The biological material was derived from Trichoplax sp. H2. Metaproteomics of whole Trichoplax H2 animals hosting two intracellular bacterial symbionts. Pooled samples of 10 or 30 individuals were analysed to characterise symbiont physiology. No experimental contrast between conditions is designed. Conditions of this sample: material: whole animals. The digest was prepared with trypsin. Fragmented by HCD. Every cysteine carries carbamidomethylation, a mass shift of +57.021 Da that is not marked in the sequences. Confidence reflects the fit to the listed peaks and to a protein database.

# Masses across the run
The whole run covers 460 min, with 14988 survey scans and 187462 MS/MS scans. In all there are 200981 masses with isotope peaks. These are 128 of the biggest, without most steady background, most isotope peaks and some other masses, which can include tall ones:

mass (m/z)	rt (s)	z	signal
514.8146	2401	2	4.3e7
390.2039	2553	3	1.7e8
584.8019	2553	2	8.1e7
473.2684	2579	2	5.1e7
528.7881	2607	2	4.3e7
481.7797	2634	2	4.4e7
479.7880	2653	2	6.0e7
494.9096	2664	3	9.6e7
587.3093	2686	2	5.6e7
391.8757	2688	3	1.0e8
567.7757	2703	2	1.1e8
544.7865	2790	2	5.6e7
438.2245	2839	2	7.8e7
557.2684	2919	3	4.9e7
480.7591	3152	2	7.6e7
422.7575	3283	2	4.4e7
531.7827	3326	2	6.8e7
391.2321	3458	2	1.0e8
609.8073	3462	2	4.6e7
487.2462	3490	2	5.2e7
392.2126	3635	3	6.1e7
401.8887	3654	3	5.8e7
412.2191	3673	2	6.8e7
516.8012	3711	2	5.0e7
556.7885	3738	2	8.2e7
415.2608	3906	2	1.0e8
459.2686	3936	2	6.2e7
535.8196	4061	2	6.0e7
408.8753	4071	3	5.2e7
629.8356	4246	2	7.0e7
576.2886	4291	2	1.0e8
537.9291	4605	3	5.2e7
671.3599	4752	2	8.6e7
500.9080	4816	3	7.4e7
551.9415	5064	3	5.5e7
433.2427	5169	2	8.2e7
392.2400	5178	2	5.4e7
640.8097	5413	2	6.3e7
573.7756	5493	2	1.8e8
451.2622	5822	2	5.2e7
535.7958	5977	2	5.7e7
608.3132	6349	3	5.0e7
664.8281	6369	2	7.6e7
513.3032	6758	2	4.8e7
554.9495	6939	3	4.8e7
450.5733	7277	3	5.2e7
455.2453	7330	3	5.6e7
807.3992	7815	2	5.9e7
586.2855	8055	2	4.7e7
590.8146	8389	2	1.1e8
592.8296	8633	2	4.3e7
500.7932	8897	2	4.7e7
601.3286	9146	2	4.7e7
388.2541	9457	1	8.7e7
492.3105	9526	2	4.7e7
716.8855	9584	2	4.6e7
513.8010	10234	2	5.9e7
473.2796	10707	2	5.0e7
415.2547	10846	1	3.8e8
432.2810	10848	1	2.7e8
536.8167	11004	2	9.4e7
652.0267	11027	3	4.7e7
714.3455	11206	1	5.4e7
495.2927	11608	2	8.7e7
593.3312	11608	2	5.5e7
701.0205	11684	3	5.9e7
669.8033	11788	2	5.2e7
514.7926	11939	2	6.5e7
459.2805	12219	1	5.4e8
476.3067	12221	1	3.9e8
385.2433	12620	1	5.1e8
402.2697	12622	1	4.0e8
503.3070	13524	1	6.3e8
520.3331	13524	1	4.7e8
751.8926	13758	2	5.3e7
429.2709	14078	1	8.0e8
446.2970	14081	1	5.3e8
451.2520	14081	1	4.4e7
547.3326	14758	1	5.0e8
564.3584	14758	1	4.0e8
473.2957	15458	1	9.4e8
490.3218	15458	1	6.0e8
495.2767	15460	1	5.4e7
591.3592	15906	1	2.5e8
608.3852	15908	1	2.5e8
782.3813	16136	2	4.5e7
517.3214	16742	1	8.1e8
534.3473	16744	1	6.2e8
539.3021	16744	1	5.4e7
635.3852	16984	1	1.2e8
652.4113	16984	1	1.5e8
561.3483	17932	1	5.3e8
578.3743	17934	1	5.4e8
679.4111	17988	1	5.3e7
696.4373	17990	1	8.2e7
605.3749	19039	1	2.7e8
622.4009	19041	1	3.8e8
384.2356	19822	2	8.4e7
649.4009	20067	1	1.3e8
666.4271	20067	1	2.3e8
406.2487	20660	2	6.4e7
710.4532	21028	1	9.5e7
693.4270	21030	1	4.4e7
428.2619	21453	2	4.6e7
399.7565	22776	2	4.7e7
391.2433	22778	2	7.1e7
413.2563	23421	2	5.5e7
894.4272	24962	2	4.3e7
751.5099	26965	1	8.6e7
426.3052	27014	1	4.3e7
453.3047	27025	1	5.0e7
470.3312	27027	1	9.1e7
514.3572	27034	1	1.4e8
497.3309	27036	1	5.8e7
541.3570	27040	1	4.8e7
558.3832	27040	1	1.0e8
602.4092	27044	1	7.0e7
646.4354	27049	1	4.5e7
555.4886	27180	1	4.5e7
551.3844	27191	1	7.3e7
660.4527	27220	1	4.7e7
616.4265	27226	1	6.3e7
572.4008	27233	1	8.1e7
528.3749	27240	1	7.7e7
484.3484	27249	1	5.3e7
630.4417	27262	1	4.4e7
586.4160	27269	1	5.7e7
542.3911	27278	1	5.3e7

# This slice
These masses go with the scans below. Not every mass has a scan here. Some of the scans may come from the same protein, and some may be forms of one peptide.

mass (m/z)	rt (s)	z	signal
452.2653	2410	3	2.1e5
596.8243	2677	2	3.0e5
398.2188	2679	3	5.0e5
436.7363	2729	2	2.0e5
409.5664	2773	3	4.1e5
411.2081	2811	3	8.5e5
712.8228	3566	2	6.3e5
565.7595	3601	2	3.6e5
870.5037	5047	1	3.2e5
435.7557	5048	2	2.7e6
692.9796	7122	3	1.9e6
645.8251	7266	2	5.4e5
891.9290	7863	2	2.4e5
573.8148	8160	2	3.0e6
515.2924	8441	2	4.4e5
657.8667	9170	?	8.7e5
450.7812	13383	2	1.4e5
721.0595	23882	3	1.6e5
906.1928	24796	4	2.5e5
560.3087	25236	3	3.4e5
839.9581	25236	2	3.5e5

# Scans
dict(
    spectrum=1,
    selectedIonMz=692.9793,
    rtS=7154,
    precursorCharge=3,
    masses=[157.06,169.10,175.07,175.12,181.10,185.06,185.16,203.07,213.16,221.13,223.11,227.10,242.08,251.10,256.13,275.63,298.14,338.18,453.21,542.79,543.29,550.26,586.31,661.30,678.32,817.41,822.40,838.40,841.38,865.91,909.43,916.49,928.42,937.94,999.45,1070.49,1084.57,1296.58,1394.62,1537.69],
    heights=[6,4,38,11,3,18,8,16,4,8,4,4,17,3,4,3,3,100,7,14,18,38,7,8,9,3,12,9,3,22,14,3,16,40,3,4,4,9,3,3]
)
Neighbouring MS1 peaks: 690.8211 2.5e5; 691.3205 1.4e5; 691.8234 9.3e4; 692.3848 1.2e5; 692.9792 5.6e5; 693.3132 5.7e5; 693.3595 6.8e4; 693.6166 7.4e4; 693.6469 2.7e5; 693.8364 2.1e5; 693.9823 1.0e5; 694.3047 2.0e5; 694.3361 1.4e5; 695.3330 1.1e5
Proposed sequence: unassigned

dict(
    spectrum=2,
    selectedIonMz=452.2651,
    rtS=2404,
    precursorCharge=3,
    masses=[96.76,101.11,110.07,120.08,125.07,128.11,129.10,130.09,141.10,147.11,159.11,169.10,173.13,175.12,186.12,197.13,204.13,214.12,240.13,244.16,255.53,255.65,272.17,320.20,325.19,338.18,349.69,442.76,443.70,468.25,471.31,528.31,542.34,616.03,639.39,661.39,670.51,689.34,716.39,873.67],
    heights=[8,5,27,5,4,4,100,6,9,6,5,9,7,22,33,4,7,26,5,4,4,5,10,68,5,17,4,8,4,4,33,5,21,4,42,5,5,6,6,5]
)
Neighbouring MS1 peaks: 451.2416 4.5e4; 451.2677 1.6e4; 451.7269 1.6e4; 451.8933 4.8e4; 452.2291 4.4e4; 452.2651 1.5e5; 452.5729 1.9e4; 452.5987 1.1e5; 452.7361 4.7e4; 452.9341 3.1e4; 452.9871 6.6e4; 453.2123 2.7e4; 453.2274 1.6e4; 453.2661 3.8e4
Proposed sequence: KVNVSSTPAAKPR, near certain, 99%
Ion assignments:
a1+	101.11
internal-PA-CO	141.10
internal-PA	169.10
y1+	175.12
internal-VN-CO	186.12
internal-VN	214.12
internal-PAA	240.13
b5-H2O++	255.65
y2+	272.17
y6++	320.20
b3-NH3+	325.19
b7-H2O++	349.69
y4+	471.31
b5+	528.31
y5+	542.34
y6+	639.39
b7+	716.39

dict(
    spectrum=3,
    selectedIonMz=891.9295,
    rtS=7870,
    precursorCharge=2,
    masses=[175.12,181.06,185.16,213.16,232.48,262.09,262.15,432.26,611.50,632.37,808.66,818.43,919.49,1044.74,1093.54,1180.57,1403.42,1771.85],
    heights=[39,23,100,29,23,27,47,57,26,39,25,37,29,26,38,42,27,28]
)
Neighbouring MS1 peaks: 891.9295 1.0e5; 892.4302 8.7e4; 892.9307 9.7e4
Proposed sequence: IVENM[Oxidation]SSSTADSLGLSR, near certain, 99%
Ion assignments:
y1+	175.12
a2+	185.16
b2+	213.16
internal-NM[Oxidation]	262.09
y2+	262.15
y4+	432.26
y6+	632.37
y8+	818.43
y9+	919.49
y11+	1093.54
y12+	1180.57

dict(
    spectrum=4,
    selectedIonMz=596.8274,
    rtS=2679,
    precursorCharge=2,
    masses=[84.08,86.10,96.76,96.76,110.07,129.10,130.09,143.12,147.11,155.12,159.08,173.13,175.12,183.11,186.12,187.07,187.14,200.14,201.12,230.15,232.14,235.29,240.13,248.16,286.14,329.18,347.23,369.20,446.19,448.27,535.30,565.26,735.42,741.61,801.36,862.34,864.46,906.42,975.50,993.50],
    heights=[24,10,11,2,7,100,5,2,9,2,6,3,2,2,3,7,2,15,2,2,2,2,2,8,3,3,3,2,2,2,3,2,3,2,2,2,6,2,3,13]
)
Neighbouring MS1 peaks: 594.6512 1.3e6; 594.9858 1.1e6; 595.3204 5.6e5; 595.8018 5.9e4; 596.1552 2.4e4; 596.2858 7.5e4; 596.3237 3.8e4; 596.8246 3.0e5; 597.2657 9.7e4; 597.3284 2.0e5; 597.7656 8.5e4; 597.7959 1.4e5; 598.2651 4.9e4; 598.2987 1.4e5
Proposed sequence: AKEESISTVTK, near certain, 99%
Ion assignments:
immonium K-NH3	84.08
immonium L/I	86.10
y1-H2O+	129.10
y1-NH3+	130.09
y1+	147.11
b2-NH3+	183.11
b2+	200.14
y2-H2O+	230.15
y2+	248.16
b3+	329.18
y3+	347.23
y4+	448.27
y5+	535.30
y7+	735.42
y8+	864.46
y9-H2O+	975.50
y9+	993.50

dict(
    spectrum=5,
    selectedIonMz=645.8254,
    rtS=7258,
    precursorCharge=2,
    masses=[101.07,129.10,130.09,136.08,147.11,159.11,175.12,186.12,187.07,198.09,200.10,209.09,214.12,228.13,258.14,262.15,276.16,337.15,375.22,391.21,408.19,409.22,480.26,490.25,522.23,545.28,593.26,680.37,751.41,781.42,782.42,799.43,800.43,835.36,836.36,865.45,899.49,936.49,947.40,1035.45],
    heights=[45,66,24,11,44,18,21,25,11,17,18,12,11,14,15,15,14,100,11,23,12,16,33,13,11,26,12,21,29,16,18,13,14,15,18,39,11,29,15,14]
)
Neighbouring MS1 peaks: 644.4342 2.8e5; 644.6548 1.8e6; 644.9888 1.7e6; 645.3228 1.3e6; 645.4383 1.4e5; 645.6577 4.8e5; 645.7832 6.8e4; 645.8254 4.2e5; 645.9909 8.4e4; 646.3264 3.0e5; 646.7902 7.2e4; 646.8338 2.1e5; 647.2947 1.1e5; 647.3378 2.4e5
Proposed sequence: EPQANASLAFSR, near certain, 99%
Ion assignments:
immonium Q	101.07
y1+	175.12
internal-QA	200.10
b2-H2O+	209.09
y2+	262.15
b3-H2O+	337.15
y3-H2O+	391.21
b4-H2O+	408.19
y3+	409.22
y4+	480.26
b5-H2O+	522.23
b6-H2O+	593.26
y6+	680.37
y7+	751.41
y8+	865.45
y9+	936.49
Probably mixed in: KLDNLQSVAQNCADVEK, charge 3, m/z 644.65; its peaks: y1+ 147.11, y2+ 276.16, y3+ 375.22, y4+ 490.25, b7+ 799.43, y7+ 835.36

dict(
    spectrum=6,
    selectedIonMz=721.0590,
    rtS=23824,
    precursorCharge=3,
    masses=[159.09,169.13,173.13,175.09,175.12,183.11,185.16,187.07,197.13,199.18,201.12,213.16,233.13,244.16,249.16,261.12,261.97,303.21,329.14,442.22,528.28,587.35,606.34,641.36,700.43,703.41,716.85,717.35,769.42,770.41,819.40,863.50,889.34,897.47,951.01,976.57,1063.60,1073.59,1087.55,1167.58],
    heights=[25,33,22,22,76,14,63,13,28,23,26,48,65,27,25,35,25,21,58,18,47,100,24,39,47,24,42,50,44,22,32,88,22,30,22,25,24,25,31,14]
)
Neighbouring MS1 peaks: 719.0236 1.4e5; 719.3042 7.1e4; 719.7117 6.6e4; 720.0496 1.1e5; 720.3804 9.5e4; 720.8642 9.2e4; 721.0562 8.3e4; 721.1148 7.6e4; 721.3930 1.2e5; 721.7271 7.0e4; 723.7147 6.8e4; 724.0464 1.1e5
Proposed sequence: RLEELQQNSSIYLGLIER, near certain, 99%
Ion assignments:
y1+	175.12
b4+	528.28
y5+	587.35
b5+	641.36
y6+	700.43
b6+	769.42
y7+	863.50
b7+	897.47
y8+	976.57
y9+	1063.60
b10-H2O+	1167.58

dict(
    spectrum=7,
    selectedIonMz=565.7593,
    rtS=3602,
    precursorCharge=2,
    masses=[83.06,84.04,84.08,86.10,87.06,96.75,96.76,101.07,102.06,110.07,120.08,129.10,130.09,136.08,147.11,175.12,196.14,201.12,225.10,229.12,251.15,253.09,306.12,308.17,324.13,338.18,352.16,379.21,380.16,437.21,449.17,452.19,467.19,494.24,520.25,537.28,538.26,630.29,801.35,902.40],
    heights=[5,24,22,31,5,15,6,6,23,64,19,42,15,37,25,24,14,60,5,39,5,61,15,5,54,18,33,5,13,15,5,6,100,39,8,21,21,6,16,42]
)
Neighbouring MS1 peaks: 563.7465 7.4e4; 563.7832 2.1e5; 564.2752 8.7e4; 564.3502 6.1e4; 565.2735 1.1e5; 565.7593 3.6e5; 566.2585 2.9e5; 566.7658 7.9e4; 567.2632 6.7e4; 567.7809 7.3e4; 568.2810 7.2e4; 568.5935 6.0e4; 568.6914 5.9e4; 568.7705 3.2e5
Proposed sequence: VETGNYEYR, near certain, 99%
Ion assignments:
immonium E-H2O	84.04
immonium N	87.06
immonium E	102.06
immonium Y	136.08
y1+	175.12
a2+	201.12
b2+	229.12
y2+	338.18
y4+	630.29
y6+	801.35
y7+	902.40

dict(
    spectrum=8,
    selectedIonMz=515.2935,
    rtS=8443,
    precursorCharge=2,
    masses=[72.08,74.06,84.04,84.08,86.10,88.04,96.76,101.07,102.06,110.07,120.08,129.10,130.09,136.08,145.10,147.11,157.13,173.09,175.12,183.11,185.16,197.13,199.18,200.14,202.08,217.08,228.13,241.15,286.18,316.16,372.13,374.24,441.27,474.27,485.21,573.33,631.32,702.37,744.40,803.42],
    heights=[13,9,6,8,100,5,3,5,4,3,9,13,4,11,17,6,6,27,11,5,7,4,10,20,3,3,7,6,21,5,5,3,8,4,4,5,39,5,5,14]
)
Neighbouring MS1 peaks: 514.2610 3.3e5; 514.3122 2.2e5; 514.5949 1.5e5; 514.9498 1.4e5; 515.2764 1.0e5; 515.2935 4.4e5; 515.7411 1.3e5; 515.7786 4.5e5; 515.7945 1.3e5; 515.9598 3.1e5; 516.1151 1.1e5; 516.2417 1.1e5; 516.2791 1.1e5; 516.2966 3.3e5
Proposed sequence: TALIPCNLK, near certain, 99%
Ion assignments:
a1+	74.06
immonium K-NH3	84.08
immonium L/I	86.10
y1-H2O+	129.10
y1-NH3+	130.09
a2+	145.10
y1+	147.11
b2+	173.09
b3+	286.18
y5++	316.16
internal-PCN	372.13
y3+	374.24
internal-IPCN	485.21
y5+	631.32
y6+	744.40
Probably mixed in: NLTEVLADR, charge 2, m/z 515.78; its peaks: y1+ 175.12, b2+ 228.13, y4+ 474.27, y5+ 573.33, y6+ 702.37, y7+ 803.42

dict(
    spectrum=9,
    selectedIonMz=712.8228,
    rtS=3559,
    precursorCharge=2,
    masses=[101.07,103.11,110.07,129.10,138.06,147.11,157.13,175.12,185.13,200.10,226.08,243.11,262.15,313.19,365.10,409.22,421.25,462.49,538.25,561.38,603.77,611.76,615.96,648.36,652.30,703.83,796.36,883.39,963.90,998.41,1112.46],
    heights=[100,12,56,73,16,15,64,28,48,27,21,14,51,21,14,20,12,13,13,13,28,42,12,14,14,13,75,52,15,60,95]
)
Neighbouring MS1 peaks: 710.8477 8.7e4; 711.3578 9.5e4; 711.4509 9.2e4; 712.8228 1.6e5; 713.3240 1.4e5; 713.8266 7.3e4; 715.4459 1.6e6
Proposed sequence: LAQNDSGSNEFSR, near certain, 99%
Ion assignments:
immonium Q	101.07
a2+	157.13
y1+	175.12
b2+	185.13
internal-AQ	200.10
internal-QN	243.11
y2+	262.15
b3+	313.19
y3+	409.22
y4+	538.25
y11-H2O++	611.76
y5+	652.30
prec-H2O++	703.83
y7+	796.36
y8+	883.39
y9+	998.41
y10+	1112.46

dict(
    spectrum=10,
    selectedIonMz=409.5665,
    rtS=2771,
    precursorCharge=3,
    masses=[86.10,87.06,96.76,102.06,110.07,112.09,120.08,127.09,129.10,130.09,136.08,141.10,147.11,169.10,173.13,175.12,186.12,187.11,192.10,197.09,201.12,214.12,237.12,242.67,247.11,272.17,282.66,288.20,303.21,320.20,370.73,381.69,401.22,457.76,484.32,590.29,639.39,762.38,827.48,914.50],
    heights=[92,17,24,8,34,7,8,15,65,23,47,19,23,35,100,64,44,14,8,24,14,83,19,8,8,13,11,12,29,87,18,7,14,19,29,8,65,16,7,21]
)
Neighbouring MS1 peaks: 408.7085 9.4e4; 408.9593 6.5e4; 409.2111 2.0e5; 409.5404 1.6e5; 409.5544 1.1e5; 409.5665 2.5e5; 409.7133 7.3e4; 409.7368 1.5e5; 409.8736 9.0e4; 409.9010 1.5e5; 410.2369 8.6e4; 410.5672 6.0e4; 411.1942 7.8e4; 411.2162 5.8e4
Compared with scan 2, the neutral mass is about 128.10 Da lighter. The peaks in common include scan 2's y1+, y2+, y6+ and y6++.
Proposed sequence: VNVSSTPAAKPR, near certain, 99%
Ion assignments:
immonium N	87.06
immonium R-NH3	112.09
y1+	175.12
a2+	186.12
b2-NH3+	197.09
b2+	214.12
y2+	272.17
y6++	320.20
y7++	370.73
y9++	457.76
y6+	639.39
y8+	827.48
y9+	914.50

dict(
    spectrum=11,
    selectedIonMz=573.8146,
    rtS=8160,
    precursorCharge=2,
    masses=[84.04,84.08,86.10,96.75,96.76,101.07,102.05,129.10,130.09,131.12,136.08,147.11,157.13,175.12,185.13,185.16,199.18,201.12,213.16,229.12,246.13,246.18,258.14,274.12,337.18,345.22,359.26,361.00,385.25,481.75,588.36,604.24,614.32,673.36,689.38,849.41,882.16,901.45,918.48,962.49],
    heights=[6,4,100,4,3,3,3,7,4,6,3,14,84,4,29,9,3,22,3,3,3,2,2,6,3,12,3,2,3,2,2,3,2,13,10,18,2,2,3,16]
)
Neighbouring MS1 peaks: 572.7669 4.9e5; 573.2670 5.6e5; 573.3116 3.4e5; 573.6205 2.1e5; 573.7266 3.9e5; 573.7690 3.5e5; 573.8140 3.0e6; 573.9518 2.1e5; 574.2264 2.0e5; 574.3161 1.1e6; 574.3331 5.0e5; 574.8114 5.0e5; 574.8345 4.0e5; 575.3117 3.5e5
Proposed sequence: AILCNDTLVK, near certain, 99%
Ion assignments:
immonium K-NH3	84.08
immonium L/I	86.10
y1-H2O+	129.10
y1-NH3+	130.09
y1+	147.11
a2+	157.13
b2+	185.13
internal-LV-CO	185.16
internal-LV	213.16
internal-LC-CO	246.13
y2+	246.18
internal-LC	274.12
y3+	359.26
y8++	481.75
y6+	689.38
y7+	849.41
b8+	901.45
y8+	962.49

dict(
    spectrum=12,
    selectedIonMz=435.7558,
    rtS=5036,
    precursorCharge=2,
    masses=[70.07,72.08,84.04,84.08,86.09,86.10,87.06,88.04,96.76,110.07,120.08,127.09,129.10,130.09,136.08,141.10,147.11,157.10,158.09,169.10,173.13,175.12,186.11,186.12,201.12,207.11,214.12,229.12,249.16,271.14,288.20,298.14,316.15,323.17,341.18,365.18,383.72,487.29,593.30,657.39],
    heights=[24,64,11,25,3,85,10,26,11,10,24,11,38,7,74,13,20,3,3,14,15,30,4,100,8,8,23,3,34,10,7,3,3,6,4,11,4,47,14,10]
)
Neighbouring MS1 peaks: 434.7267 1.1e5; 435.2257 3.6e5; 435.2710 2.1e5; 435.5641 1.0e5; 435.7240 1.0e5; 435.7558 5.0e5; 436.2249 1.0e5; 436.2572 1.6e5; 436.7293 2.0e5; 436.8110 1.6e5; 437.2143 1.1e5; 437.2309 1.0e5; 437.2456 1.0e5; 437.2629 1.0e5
Proposed sequence: NVGIPGSVK, very likely, 95%
Ion assignments:
immonium P	70.07
immonium V	72.08
immonium K-NH3	84.08
immonium L/I	86.10
a1+	87.06
y1-H2O+	129.10
y1-NH3+	130.09
y1+	147.11
internal-VG	157.10
a2+	186.12
b2+	214.12
b3+	271.14
internal-PGSV	341.18
y5+	487.29
y7+	657.39

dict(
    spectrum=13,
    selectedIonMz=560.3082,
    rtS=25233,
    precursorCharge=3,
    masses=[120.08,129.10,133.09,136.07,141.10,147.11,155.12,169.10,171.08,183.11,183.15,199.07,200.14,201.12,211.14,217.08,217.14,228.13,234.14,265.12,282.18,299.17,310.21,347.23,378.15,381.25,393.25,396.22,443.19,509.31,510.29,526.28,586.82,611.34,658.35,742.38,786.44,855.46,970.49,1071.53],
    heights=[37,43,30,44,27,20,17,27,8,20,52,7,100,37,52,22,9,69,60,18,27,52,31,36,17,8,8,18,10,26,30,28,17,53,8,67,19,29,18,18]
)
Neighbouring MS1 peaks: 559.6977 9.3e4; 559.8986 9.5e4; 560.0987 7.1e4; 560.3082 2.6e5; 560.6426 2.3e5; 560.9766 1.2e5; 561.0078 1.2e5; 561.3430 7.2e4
Proposed sequence: NIAPIVTDLMTYLSK, near certain, 99%
Ion assignments:
y1-H2O+	129.10
immonium Y	136.07
internal-AP-CO	141.10
y1+	147.11
internal-AP	169.10
internal-VT-H2O	183.11
internal-PI-CO	183.15
internal-TD-H2O	199.07
a2+	200.14
internal-VT	201.12
internal-PI	211.14
internal-TD	217.08
b2+	228.13
y2+	234.14
internal-TY	265.12
internal-IAP	282.18
b3+	299.17
internal-PIV	310.21
y3+	347.23
internal-APIV	381.25
b4+	396.22
b5+	509.31
y4+	510.29
internal-PIVTD	526.28
y5+	611.34
y6+	742.38
y7+	855.46
y8+	970.49
y9+	1071.53

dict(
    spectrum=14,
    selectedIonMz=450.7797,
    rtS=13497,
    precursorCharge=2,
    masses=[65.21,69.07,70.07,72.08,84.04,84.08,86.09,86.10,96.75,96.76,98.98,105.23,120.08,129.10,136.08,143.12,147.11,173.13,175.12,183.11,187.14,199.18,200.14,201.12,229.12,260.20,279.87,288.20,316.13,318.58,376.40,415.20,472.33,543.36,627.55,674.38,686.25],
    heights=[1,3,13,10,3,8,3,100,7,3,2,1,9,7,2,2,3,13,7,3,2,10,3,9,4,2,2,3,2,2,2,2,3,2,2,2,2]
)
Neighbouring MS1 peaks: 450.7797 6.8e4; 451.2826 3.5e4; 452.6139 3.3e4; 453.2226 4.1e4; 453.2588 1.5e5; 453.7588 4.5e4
Proposed sequence: unknown

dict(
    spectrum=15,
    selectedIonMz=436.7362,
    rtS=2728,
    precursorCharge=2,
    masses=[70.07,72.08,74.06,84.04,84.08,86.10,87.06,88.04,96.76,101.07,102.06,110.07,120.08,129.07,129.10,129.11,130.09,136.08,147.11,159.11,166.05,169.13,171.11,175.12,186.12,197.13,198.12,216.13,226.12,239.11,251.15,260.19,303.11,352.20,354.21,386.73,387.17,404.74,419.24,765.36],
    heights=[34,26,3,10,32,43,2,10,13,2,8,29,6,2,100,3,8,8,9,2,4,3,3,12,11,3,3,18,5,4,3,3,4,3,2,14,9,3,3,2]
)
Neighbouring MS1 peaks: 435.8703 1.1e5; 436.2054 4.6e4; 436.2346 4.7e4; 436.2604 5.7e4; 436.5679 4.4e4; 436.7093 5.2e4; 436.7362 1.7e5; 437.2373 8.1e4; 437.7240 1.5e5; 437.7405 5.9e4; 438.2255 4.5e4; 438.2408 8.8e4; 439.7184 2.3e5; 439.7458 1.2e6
Proposed sequence: no peptide assigned

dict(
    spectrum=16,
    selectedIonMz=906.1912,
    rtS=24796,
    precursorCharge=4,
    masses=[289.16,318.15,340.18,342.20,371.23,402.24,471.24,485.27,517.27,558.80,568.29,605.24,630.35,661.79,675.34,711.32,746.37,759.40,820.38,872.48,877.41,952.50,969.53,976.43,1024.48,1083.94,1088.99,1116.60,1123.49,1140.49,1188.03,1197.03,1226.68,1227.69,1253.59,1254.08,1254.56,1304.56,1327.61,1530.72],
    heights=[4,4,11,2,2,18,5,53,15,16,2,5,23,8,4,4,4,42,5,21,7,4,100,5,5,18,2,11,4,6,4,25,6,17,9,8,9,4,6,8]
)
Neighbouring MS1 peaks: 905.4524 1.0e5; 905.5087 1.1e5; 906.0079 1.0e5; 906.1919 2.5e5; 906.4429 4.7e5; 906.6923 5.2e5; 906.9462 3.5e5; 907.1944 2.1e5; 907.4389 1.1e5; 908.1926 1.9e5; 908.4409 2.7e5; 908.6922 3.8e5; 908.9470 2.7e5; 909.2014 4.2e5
Proposed sequence: LIGSLTEYHQDCIKEMEETDIFPIEIDLNR, very likely, 90%
Ion assignments:
y2+	289.16
internal-PIE	340.18
internal-IDL	342.20
b4+	371.23
y3+	402.24
internal-IEID	471.24
y8++	485.27
y4+	517.27
y9++	558.80
y5+	630.35
y6+	759.40
y7+	872.48
y8-NH3+	952.50
y8+	969.53
b17++	1024.48
b18++	1088.99
y9+	1116.60
b20-H2O++	1188.03
b20++	1197.03
b13+	1530.72

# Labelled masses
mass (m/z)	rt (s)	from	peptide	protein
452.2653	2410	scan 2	KVNVSSTPAAKPR	Uncharacterized protein (B3RXF6)
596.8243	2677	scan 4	AKEESISTVTK	Uncharacterized protein (B3RXF6)
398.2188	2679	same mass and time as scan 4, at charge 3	AKEESISTVTK	Uncharacterized protein (B3RXF6)
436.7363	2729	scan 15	no label	-
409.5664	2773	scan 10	VNVSSTPAAKPR	Uncharacterized protein (B3RXF6)
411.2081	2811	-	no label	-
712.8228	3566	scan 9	LAQNDSGSNEFSR	Uncharacterized protein (B3RXF6)
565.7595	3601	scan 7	VETGNYEYR	PRKCA-binding protein (B3RMJ9)
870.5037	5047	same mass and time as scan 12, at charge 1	NVGIPGSVK	PRKCA-binding protein (B3RMJ9)
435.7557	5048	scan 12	NVGIPGSVK	PRKCA-binding protein (B3RMJ9)
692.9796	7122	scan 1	no label	-
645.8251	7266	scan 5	EPQANASLAFSR	PRKCA-binding protein (B3RMJ9)
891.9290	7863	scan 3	IVENM[Oxidation]SSSTADSLGLSR	PRKCA-binding protein (B3RMJ9)
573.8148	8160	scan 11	AILCNDTLVK	PRKCA-binding protein (B3RMJ9)
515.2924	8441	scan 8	TALIPCNLK	Uncharacterized protein (B3RXF6)
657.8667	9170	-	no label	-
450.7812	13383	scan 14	no label	-
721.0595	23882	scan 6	RLEELQQNSSIYLGLIER	PRKCA-binding protein (B3RMJ9)
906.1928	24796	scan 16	LIGSLTEYHQDCIKEMEETDIFPIEIDLNR	PRKCA-binding protein (B3RMJ9)
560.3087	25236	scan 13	NIAPIVTDLMTYLSK	PRKCA-binding protein (B3RMJ9)
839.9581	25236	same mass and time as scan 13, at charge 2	NIAPIVTDLMTYLSK	PRKCA-binding protein (B3RMJ9)

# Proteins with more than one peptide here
- Scans 2, 4, 8, 9 and 10: 5 peptides of Uncharacterized protein (TRIADDRAFT_56191, B3RXF6, Trichoplax adhaerens). These scans cover residues 459-467, 637-649, 884-896 and 1180-1190 of its 1299 residues.
- Scans 3, 5, 6, 7, 11, 12, 13 and 16: 8 peptides of PRKCA-binding protein (TRIADDRAFT_53974, B3RMJ9, Trichoplax adhaerens). These scans cover residues 8-16, 117-161, 190-201, 219-233, 279-287 and 329-358 of its 372 residues.